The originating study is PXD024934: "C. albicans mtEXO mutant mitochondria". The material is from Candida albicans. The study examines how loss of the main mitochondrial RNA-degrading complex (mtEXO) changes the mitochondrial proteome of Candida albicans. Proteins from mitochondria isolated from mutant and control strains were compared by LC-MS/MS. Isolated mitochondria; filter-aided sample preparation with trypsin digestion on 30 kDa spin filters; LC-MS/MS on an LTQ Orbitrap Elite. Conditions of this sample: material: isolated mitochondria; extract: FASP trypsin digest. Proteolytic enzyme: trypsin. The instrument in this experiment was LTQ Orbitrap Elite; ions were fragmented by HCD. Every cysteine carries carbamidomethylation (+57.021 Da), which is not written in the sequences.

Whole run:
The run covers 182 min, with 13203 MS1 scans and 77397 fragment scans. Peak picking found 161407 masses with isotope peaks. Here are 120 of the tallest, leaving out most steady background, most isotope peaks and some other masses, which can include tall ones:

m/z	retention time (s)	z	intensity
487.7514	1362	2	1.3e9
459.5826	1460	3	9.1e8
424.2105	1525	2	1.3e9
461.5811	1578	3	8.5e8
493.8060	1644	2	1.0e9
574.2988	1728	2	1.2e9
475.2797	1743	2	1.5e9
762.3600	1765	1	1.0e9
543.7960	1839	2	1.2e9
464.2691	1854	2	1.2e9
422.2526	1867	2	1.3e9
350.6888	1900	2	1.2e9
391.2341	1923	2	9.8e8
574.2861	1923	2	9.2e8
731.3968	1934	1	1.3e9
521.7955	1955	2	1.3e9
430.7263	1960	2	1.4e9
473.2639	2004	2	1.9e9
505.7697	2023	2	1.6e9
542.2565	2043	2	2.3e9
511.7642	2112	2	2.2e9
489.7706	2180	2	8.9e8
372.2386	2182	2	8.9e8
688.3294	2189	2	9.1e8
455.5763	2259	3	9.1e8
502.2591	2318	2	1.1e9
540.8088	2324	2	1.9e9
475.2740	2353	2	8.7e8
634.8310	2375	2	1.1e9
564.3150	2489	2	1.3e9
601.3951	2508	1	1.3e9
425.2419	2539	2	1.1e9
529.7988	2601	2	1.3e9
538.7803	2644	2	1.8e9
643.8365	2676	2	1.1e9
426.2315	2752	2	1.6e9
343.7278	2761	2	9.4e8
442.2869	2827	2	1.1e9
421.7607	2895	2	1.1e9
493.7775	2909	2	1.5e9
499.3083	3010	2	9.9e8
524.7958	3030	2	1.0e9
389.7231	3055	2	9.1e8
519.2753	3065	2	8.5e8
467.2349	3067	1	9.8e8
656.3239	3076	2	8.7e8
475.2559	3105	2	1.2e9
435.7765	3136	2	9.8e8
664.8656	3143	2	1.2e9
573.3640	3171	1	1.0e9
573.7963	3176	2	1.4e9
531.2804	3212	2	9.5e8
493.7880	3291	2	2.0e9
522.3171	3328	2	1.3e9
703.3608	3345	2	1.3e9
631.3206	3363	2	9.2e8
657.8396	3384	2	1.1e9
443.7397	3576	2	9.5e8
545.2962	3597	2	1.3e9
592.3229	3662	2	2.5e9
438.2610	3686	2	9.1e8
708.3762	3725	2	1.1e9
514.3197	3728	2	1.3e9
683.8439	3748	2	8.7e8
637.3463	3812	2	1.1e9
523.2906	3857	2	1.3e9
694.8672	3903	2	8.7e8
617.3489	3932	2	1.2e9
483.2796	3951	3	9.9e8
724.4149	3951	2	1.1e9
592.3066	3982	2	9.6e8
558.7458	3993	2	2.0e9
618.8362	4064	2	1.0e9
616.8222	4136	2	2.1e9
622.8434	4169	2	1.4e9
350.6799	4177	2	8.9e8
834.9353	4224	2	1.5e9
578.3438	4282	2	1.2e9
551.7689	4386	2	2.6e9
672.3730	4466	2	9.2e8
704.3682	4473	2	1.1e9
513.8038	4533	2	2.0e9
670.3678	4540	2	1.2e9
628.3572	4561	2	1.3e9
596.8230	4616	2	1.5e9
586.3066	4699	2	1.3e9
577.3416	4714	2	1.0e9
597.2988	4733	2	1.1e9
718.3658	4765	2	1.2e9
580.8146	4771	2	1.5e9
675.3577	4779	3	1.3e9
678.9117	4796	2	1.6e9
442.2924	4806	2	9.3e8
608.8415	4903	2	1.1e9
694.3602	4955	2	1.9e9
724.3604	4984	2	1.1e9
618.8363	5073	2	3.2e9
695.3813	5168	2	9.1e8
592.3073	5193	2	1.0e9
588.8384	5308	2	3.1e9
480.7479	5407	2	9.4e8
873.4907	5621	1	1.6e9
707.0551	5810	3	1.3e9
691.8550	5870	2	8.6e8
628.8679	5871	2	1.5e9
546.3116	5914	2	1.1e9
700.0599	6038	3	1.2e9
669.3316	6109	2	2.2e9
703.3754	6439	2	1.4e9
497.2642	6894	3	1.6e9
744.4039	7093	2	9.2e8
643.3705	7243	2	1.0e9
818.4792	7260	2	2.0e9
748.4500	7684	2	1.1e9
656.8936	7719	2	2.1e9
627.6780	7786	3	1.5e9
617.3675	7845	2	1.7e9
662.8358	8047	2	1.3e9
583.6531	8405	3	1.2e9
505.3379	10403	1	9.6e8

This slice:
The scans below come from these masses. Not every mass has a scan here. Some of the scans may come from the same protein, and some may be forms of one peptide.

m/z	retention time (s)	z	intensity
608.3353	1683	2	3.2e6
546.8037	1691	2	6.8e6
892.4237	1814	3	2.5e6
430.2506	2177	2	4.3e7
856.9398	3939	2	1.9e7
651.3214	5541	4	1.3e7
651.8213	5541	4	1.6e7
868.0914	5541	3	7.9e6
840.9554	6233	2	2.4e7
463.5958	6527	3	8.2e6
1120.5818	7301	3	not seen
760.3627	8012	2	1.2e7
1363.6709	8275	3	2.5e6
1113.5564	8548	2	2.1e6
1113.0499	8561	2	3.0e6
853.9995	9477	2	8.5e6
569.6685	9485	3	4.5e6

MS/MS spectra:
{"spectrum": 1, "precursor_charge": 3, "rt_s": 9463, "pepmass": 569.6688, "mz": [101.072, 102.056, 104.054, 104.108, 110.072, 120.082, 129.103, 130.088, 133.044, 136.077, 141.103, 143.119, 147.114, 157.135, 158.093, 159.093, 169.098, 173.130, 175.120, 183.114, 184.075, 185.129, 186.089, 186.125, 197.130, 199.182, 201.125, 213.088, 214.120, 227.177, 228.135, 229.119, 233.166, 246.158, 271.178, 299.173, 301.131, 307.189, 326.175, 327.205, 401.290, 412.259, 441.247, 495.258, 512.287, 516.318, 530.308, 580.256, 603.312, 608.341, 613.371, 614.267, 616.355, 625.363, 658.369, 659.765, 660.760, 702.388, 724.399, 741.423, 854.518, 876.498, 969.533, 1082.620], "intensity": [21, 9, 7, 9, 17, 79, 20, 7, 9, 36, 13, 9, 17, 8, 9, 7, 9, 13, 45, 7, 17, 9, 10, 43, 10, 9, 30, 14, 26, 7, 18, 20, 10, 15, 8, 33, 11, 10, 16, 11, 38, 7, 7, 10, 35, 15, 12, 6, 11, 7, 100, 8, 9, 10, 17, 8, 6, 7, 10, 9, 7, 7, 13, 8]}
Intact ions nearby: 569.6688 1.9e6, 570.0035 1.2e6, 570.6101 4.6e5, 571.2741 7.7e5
Peak assignments: y5 = 613.371; y1 = 175.120; a2 = 186.125; y3 = 401.290; b5 = 512.287; internal-INA = 299.173; internal-ID-CO = 201.125; b2 = 214.120; imm Q = 101.072; internal-ID = 229.119; internal-IN = 228.135; internal-PDL = 326.175; y4 = 516.318; internal-PD = 213.088; y8 = 969.533; b3 = 327.205; internal-NA = 186.089; y6-NH3 = 724.399; b5-NH3 = 495.258; y5 2+ = 307.189; internal-II-CO = 199.182; y1-NH3 = 158.093; y6 = 741.423; internal-AI = 185.129; y2-NH3 = 271.178; internal-AI-CO = 157.135; y9 = 1082.620; internal-II = 227.177; internal-INAI = 412.259; b4 = 441.247; y7 = 854.518; b6-NH3 = 608.341
Matches:
1. NVINAIIDLQPDLIR 99%

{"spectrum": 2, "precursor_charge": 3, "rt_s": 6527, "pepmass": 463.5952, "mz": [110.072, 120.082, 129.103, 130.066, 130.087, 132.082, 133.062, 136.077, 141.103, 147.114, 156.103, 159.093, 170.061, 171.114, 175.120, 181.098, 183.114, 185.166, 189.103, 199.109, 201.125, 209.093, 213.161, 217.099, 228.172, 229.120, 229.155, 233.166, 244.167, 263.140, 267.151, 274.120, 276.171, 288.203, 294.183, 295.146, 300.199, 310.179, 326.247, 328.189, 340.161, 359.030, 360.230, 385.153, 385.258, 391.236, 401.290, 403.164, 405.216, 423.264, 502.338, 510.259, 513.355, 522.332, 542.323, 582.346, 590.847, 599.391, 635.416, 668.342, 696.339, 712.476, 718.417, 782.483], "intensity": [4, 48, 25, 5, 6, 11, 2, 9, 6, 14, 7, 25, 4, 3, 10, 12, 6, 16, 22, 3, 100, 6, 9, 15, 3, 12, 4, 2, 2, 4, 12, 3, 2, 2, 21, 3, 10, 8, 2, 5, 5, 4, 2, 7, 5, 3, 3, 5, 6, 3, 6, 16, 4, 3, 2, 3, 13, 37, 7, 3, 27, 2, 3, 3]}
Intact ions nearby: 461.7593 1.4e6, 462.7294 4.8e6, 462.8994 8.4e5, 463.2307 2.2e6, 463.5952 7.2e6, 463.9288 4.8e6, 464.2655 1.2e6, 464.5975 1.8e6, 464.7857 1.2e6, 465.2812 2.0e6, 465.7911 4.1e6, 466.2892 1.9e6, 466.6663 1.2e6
Peak assignments: no assignments
Matches: no confident match

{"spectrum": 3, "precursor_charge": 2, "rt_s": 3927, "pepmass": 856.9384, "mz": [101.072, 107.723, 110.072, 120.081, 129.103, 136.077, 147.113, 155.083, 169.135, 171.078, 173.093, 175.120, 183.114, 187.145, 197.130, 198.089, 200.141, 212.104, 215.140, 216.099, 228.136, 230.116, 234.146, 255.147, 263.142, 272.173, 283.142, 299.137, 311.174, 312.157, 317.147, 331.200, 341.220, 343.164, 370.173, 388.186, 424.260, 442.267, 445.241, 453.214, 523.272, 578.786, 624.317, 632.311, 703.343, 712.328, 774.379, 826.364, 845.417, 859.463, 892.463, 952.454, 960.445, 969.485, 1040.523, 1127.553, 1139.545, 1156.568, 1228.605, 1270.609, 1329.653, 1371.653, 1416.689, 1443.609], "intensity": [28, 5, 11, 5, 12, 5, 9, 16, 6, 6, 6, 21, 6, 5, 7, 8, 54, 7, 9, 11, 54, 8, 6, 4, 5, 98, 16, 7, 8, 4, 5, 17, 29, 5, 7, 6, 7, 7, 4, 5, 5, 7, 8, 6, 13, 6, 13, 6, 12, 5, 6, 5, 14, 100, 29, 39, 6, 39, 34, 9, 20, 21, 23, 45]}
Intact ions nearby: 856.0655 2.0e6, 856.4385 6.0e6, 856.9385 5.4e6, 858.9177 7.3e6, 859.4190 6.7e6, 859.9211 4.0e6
Peak assignments: a2 = 200.141; b2 = 228.136; y12 = 1156.568; b3 = 341.220; y14 = 1371.653; y3 = 331.200; y10 = 960.445; y7 = 703.343; y8 = 774.379; y9 = 845.417; y1-H2O = 129.103; y13 = 1270.609; y1 = 147.113; internal-NPV = 311.174; b4-H2O = 424.260; internal-SNP = 299.137; b4 = 442.267; y12 2+ = 578.786; y2 = 234.146; y12-NH3 = 1139.545; internal-PVD = 312.157; y4 = 445.241
Matches:
1. NLITNPVDAAGNSNPSK via the M+1 peak 99%

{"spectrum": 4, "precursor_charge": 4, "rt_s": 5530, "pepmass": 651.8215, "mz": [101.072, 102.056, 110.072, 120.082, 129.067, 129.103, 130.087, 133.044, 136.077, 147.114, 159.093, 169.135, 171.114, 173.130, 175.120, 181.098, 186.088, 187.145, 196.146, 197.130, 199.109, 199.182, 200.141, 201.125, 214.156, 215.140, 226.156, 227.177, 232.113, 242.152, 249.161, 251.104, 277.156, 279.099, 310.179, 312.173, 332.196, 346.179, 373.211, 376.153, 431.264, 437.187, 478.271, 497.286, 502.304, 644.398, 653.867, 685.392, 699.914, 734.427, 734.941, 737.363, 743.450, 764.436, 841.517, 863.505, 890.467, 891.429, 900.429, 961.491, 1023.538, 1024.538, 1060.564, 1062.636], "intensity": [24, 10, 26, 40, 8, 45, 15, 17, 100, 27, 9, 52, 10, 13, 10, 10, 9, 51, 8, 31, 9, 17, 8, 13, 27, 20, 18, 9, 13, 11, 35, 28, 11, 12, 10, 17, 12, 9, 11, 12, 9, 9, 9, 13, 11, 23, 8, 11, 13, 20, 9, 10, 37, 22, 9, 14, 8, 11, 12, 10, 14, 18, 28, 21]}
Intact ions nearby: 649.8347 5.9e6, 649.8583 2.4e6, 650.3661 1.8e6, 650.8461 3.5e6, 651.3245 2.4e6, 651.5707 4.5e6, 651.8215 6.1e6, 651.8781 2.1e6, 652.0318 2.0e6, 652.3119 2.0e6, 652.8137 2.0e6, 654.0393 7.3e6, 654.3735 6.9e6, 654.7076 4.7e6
Peak assignments: no assignments
Matches: no confident match

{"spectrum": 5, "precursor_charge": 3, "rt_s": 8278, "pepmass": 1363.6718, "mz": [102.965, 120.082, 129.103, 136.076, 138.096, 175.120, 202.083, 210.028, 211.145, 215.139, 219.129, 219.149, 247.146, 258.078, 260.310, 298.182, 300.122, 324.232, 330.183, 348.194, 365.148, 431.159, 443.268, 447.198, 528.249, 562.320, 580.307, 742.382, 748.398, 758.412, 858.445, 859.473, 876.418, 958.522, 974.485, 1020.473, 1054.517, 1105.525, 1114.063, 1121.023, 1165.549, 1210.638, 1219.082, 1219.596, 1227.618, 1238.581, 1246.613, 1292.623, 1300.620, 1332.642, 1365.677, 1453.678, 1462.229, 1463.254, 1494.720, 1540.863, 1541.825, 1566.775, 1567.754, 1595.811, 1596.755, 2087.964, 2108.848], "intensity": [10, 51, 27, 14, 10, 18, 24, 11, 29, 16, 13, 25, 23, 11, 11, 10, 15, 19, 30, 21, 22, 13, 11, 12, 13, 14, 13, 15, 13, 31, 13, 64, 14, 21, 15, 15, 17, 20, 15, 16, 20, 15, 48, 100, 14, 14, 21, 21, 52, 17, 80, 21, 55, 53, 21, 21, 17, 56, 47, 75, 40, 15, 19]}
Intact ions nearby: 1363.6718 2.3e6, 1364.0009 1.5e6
Peak assignments: y8 = 859.473; y14 = 1566.775; y26 2+ = 1462.229; y23 2+ = 1300.620; imm F = 120.082; y22 2+ = 1219.082; y7 = 758.412; b3-H2O = 330.183; a2 = 219.149; b2 = 247.146; b3 = 348.194; y10 = 1105.525; b11 = 1165.549; y1 = 175.120; y12 = 1332.642; y20 2+ = 1121.023; y9 = 974.485; y18 2+ = 1020.473; imm Y = 136.076; b5 = 562.320; b4-H2O = 443.268
Matches:
1. FVTLTSESDGQPLIYPVSNNDIMPHNLMDTGPSLQTR via the M+1 peak 90%

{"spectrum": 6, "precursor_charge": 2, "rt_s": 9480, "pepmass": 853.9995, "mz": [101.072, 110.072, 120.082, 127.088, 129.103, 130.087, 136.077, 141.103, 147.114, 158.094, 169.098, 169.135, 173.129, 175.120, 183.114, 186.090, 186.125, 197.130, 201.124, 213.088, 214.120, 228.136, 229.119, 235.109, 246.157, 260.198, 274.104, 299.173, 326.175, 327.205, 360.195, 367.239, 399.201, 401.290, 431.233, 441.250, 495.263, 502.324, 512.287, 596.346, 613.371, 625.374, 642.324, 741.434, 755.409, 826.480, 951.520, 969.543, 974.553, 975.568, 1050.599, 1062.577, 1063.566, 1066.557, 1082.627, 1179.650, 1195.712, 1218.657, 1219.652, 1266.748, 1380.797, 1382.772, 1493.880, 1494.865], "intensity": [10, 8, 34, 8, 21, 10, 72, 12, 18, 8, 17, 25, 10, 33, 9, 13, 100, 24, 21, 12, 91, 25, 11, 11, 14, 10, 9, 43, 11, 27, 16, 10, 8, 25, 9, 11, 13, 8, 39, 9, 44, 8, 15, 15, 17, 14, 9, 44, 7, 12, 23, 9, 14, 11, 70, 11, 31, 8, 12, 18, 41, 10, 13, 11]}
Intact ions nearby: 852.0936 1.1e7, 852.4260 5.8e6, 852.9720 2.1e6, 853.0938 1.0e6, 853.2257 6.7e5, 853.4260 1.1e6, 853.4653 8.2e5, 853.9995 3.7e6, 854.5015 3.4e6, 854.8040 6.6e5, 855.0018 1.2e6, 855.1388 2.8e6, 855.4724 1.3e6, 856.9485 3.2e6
The same neutral mass as scan 1, in a different charge state and at about the same time. The peaks in common include that scan's b4, b5, y1, y3, y5, y6, y8 and y9.
Peak assignments: a2 = 186.125; b2 = 214.120; y9 = 1082.627; y5 = 613.371; y8 = 969.543; internal-INA = 299.173; y12 = 1380.797; b5 = 512.287; y1 = 175.120; y10 = 1195.712; b3 = 327.205; y3 = 401.290; internal-IN = 228.136; internal-ID-CO = 201.124; y11 = 1266.748; y6 = 741.434; b5-NH3 = 495.263; internal-NA = 186.090; y13 = 1493.880; internal-PD = 213.088; internal-PDL = 326.175; b4 = 441.250; internal-ID = 229.119; imm Q = 101.072; y5-NH3 = 596.346; b6 = 625.374; y1-NH3 = 158.094
Matches:
1. NVINAIIDLQPDLIR 99%

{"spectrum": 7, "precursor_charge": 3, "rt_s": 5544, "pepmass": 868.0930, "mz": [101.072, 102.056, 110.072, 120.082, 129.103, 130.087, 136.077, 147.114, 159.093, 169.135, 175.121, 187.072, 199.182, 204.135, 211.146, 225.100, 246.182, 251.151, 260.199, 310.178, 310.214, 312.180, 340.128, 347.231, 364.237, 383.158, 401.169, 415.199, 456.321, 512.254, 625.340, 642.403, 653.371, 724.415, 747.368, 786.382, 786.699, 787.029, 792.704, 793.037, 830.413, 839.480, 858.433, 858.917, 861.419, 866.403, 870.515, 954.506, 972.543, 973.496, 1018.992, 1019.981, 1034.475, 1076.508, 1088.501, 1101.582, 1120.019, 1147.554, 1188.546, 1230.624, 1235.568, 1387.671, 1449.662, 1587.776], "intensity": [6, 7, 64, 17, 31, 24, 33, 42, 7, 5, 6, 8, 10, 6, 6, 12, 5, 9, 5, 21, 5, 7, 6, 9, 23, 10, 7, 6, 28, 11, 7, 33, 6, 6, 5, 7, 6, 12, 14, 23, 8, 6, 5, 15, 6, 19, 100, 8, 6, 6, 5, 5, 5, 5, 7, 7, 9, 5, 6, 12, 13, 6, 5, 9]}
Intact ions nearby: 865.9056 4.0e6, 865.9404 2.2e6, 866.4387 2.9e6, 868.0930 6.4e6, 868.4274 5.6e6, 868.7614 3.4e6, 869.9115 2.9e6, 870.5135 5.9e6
Peak assignments: imm H = 110.072; y1 = 147.114; imm Y = 136.077; y1-H2O = 129.103; y1-NH3 = 130.087; b3 = 364.237; y19 3+ iso1 = 793.037; y2 = 310.178; imm F = 120.082; y19 3+ = 792.704; y9 = 1230.624; a2 = 199.182; y18 2+ = 1120.019; y12 = 1587.776; imm E = 102.056; y8 = 1101.582; b18-H2O 2+ = 1088.501; b7 = 786.382; imm Q = 101.072; y5 = 653.371; y7 = 972.543; internal-HSD = 340.128; y19 2+ = 1188.546; y16 2+ = 1018.992; y17 2+ = 1076.508; y13 2+ = 858.433
Matches:
1. ILHSDGYTQDELEEYRPFVYK 99%

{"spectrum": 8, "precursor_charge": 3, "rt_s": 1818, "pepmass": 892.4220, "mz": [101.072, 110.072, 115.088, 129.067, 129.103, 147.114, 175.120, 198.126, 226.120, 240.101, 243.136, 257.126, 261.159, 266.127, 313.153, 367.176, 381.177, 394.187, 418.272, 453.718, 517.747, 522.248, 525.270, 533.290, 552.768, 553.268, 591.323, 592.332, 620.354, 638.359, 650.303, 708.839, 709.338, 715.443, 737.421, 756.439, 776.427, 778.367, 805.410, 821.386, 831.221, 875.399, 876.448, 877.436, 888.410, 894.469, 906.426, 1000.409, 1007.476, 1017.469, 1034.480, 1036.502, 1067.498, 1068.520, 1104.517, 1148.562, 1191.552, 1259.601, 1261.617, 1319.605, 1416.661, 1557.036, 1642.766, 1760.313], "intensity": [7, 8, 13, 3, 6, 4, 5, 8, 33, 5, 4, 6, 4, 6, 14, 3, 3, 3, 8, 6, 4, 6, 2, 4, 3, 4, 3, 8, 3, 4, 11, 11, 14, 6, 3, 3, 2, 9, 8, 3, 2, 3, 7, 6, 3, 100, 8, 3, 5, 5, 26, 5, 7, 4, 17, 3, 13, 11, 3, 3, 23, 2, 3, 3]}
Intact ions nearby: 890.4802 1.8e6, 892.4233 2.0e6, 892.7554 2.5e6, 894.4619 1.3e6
Peak assignments: internal-QP = 226.120; b8 = 1034.480; y14 = 1416.661; y11 = 1104.517; internal-PQS = 313.153; y14 2+ iso1 = 709.338; y12 = 1191.552; y14 2+ = 708.839; b5 = 650.303; b10 = 1259.601; b6 = 778.367; internal-QP-CO = 198.126; b7 = 906.426; imm H = 110.072; y8 = 805.410; y4 = 418.272; imm Q = 101.072; internal-QQ = 257.126; b4 = 522.248; y1-H2O = 129.103; b2 = 266.127; b7 2+ = 453.718; y10 = 1007.476; b8-NH3 = 1017.469; b8 2+ = 517.747; y20-H2O 2+ = 1068.520; y5 = 533.290; y11 2+ iso1 = 553.268; y1 = 147.114; y11 2+ = 552.768; y16 2+ = 821.386; b6-NH3 2+ = 381.177; y13 = 1319.605; b3 = 394.187; b7-H2O = 888.410
Matches:
1. HQQQQQQQPQPQSPSDSNADGTLK 99%

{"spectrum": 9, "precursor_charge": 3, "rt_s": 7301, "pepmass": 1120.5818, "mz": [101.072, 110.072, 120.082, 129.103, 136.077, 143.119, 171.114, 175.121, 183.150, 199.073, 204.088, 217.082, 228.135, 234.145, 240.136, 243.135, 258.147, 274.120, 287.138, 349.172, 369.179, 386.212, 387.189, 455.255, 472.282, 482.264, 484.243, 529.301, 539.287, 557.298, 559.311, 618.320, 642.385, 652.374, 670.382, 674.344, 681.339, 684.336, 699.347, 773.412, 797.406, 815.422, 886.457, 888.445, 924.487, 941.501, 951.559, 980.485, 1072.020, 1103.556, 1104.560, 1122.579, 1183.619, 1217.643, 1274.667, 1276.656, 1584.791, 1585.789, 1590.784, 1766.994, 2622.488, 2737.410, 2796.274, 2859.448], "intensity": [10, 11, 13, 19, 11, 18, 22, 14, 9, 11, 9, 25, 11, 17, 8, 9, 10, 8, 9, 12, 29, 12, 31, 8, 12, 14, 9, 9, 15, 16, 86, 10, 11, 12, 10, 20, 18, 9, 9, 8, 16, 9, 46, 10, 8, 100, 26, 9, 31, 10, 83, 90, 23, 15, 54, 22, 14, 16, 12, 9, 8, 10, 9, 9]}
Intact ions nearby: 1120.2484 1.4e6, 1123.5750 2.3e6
Peak assignments: no assignments
Matches: unidentified

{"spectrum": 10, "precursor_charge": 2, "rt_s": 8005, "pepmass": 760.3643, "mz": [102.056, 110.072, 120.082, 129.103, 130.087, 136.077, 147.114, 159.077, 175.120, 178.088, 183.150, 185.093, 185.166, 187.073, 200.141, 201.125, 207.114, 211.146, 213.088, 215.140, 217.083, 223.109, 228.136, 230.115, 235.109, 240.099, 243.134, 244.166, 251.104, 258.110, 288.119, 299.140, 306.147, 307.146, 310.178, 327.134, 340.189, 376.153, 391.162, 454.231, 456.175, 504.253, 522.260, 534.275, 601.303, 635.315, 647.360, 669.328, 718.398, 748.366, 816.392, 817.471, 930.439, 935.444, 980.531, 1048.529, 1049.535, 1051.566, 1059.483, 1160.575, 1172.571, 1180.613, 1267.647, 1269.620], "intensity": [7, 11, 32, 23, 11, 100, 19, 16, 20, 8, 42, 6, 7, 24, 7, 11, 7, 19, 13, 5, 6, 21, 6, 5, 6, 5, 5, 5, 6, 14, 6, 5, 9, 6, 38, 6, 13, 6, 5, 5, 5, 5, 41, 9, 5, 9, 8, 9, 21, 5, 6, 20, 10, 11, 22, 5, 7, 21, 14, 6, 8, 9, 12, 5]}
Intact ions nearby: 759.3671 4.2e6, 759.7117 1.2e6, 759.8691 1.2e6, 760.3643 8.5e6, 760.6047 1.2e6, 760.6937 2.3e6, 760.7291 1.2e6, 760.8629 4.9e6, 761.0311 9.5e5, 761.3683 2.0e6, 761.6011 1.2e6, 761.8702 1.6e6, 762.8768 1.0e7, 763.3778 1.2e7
Peak assignments: imm Y = 136.077; y4 = 522.260; y2 = 310.178; imm F = 120.082; y1-H2O = 129.103; a2 = 223.109; y1 = 147.114; y8 = 1059.483; internal-PLE = 340.189; y1-NH3 = 130.087; y7 = 930.439; y5 = 669.328; y10 2+ = 635.315; y9 = 1172.571; imm E = 102.056; y6 = 816.392; internal-PDY = 376.153; b2 = 251.104; y4-H2O = 504.253; y10 = 1269.620; internal-PLEN = 454.231; internal-ENF = 391.162; internal-PLENF = 601.303; internal-PLENFF = 748.366
Matches:
1. YSPLENFFPDYK 99%

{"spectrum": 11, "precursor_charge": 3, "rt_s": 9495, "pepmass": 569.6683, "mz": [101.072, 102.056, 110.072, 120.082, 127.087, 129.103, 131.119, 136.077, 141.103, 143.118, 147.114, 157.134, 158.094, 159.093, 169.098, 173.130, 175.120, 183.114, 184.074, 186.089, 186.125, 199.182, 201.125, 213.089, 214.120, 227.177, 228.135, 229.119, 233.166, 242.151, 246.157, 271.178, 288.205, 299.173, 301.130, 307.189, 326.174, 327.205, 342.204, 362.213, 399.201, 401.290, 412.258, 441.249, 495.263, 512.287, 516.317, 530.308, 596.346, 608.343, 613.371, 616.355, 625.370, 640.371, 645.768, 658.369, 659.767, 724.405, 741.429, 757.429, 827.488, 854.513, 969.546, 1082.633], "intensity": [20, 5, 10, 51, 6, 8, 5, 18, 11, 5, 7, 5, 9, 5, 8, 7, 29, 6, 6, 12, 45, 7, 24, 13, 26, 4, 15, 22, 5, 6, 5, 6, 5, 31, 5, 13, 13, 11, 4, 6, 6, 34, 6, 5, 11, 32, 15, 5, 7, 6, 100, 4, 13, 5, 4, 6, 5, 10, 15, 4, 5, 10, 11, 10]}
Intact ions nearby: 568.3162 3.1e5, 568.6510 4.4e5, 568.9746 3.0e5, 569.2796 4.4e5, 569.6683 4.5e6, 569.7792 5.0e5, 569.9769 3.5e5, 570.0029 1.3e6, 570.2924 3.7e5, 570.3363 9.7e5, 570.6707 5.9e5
Same neutral mass as scan 6, in a different charge state and at about the same time. Recurring here: that scan's b5, b6, y1, y3, y5, y6, y8 and y9.
Peak assignments: y5 = 613.371; a2 = 186.125; y3 = 401.290; b5 = 512.287; internal-INA = 299.173; y1 = 175.120; b2 = 214.120; internal-ID-CO = 201.125; internal-ID = 229.119; imm Q = 101.072; y6 = 741.429; internal-IN = 228.135; y4 = 516.317; y5 2+ = 307.189; internal-PDL = 326.174; internal-PD = 213.089; b6 = 625.370; internal-NA = 186.089; y8 = 969.546; b3 = 327.205; b5-NH3 = 495.263; y9 = 1082.633; y7 = 854.513; y6-NH3 = 724.405; y1-NH3 = 158.094; y5-NH3 = 596.346; internal-II-CO = 199.182; y2-NH3 = 271.178; internal-LQ = 242.151; y6-H2O 2+ = 362.213; internal-INAI = 412.258; b6-NH3 = 608.343; y2 = 288.205; b4 = 441.249; internal-II = 227.177; internal-IID = 342.204
Matches:
1. NVINAIIDLQPDLIR 99%

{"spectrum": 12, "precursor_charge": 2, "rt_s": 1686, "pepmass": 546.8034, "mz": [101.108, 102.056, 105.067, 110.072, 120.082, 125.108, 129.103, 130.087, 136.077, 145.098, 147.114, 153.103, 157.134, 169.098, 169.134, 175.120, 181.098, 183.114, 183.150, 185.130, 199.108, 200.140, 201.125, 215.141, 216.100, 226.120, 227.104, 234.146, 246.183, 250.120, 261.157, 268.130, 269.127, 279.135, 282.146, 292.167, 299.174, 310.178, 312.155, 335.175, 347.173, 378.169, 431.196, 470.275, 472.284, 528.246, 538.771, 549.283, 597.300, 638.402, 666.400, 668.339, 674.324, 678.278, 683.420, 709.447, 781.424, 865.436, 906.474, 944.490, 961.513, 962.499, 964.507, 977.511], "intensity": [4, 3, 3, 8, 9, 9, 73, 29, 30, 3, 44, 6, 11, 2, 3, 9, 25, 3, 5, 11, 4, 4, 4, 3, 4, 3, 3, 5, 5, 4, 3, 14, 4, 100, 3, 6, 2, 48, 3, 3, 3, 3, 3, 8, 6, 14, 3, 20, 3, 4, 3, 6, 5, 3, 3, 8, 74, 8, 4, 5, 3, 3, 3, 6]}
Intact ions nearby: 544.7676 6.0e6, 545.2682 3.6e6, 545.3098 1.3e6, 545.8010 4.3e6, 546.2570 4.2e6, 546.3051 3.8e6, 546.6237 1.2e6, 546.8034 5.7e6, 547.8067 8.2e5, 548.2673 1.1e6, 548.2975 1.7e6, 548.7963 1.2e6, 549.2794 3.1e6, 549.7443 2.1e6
Peak assignments: y1-H2O = 129.103; y1 = 147.114; imm Y = 136.077; y1-NH3 = 130.087; y7 = 865.436; y4 = 472.284; y2 = 246.183; a1 = 101.108; imm E = 102.056; y8 = 964.507
Matches:
1. KVYETPEVK 99%

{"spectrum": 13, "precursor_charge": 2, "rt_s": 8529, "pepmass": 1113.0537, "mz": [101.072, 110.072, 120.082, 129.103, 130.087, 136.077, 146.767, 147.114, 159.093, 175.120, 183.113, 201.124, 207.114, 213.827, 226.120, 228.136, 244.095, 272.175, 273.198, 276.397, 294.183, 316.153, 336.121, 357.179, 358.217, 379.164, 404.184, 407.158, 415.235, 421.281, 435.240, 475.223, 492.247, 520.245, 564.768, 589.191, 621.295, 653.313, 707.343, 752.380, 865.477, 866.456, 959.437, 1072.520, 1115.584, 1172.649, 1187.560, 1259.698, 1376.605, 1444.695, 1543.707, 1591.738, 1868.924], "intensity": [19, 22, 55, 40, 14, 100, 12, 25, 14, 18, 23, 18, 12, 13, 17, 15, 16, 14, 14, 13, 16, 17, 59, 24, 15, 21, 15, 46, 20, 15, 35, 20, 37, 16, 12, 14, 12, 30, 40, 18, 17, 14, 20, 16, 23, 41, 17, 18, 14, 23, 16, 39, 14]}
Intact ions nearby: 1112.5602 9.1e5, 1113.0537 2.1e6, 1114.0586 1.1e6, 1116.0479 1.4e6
Peak assignments: imm Y = 136.077; b3 = 336.121; imm F = 120.082; b4 = 407.158; y10 = 1172.649; y1-H2O = 129.103; y14 = 1591.738; a5 = 492.247; y5 = 653.313; y1 = 147.114; internal-GDAI = 357.179; a4 = 379.164; y6 = 752.380; y11 = 1259.698; y7 = 865.477; b5 = 520.245; internal-GDA = 244.095; y2 = 294.183; internal-PPIL = 421.281; y1-NH3 = 130.087
Matches:
1. YGDAILGCDSPPILVEETFK via the M+1 peak 99%

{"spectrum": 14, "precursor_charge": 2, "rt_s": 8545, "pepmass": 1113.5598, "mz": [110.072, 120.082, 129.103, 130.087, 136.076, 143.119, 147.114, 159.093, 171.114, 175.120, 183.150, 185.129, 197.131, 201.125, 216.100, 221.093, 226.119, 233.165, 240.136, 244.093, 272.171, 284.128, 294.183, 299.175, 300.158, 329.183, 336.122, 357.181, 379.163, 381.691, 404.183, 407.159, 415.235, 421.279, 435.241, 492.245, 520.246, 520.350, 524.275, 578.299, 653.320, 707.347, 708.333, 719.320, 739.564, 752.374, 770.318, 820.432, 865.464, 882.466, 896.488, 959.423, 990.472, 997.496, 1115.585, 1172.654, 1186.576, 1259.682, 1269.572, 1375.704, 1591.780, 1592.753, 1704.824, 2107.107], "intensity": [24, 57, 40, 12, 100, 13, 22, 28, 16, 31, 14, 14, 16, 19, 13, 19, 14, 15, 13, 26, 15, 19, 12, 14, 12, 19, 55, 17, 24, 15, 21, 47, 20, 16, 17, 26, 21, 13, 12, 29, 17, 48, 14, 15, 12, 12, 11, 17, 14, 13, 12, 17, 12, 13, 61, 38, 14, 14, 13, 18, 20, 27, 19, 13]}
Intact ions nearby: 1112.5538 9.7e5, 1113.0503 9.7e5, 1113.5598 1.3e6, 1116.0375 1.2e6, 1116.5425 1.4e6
Peak assignments: imm Y = 136.076; imm F = 120.082; b3 = 336.122; b4 = 407.159; y1-H2O = 129.103; y10 = 1172.654; internal-GDA = 244.093; a5 = 492.245; a4 = 379.163; y1 = 147.114; b5 = 520.246; y14 = 1591.780; b2 = 221.093; y15 = 1704.824; y5 = 653.320; internal-GDAI = 357.181; y11 = 1259.682; y7 = 865.464; internal-PPILV = 520.350; y2 = 294.183; y6 = 752.374; internal-DAI = 300.158; y1-NH3 = 130.087; y4 = 524.275
Matches:
1. YGDAILGCDSPPILVEETFK via the M+2 peak 99%

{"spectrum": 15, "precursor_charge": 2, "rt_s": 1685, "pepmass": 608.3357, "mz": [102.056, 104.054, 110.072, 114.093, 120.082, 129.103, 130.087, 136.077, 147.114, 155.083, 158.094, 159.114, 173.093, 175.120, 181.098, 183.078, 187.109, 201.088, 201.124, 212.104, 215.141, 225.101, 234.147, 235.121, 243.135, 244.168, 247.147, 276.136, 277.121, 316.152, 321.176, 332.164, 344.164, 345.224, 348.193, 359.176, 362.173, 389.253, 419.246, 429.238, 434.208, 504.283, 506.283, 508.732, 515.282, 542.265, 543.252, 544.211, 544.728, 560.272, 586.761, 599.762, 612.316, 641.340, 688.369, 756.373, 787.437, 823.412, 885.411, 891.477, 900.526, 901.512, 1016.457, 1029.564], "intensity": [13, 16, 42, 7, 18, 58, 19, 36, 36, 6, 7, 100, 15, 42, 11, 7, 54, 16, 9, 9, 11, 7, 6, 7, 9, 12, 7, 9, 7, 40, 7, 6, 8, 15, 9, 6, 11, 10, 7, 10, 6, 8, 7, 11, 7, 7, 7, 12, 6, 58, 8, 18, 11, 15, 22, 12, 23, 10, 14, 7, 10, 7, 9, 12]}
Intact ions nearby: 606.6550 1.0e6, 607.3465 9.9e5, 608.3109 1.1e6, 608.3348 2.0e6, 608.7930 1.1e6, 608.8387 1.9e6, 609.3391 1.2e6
Peak assignments: a2 = 159.114; y5 = 560.272; y1-H2O = 129.103; b2 = 187.109; b3 = 316.152; y1 = 147.114; y7 = 787.437; y6 = 688.369; y1-NH3 = 130.087; imm E = 102.056; y9 = 1029.564; internal-EI-CO = 215.141; y8 = 900.526; b4 = 429.238; internal-EI = 243.135; y3 = 348.193; y9-H2O 2+ = 506.283; y5-H2O = 542.265; y9 2+ = 515.282; y2 = 234.147
Matches:
1. SVEIVKPDNSK 99%
Likely co-fragmented peptide: EAMEDHDLTR/2 at m/z 608.77, with y1 = 175.120; b2 = 201.088; y3 = 389.253; y4 = 504.283; y5 = 641.340; y6 = 756.373; y7 = 885.411; y8 = 1016.457

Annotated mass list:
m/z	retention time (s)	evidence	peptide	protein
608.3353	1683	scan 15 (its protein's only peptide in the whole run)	SVEIVKPDNSK	PHM5 (rests on one peptide)
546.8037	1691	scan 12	KVYETPEVK	GPA2
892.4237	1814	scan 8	HQQQQQQQPQPQSPSDSNADGTLK	GPA2
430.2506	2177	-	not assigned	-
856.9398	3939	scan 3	NLITNPVDAAGNSNPSK via the M+1 peak	GPA2
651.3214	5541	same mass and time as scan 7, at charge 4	ILHSDGYTQDELEEYRPFVYK	GPA2
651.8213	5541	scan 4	not assigned	-
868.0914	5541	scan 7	ILHSDGYTQDELEEYRPFVYK	GPA2
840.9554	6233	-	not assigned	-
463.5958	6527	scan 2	not assigned	-
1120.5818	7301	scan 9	not assigned	-
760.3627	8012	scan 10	YSPLENFFPDYK	GPA2
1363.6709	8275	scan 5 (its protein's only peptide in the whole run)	FVTLTSESDGQPLIYPVSNNDIMPHNLMDTGPSLQTR via the M+1 peak	PHM5 (rests on one peptide)
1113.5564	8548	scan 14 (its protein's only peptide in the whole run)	YGDAILGCDSPPILVEETFK via the M+2 peak	PHM5 (rests on one peptide)
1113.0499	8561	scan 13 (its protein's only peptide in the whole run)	YGDAILGCDSPPILVEETFK via the M+1 peak	PHM5 (rests on one peptide)
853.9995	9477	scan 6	NVINAIIDLQPDLIR	GPA2
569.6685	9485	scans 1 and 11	NVINAIIDLQPDLIR	GPA2

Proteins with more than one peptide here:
- Scans 1, 3, 6, 7, 8, 10, 11 and 12: 6 peptides of Guanine nucleotide-binding protein subunit alpha (GPA2, A0A1D8PJG1). These scans cover residues 55-78, 116-132, 155-175, 183-197, 277-285 and 431-442 of its 503 residues.
- Scans 5, 13, 14 and 15: 3 peptides of Endopolyphosphatase (PHM5, A0A1D8PQR0). These scans cover residues 79-89, 128-147 and 193-229 of its 662 residues.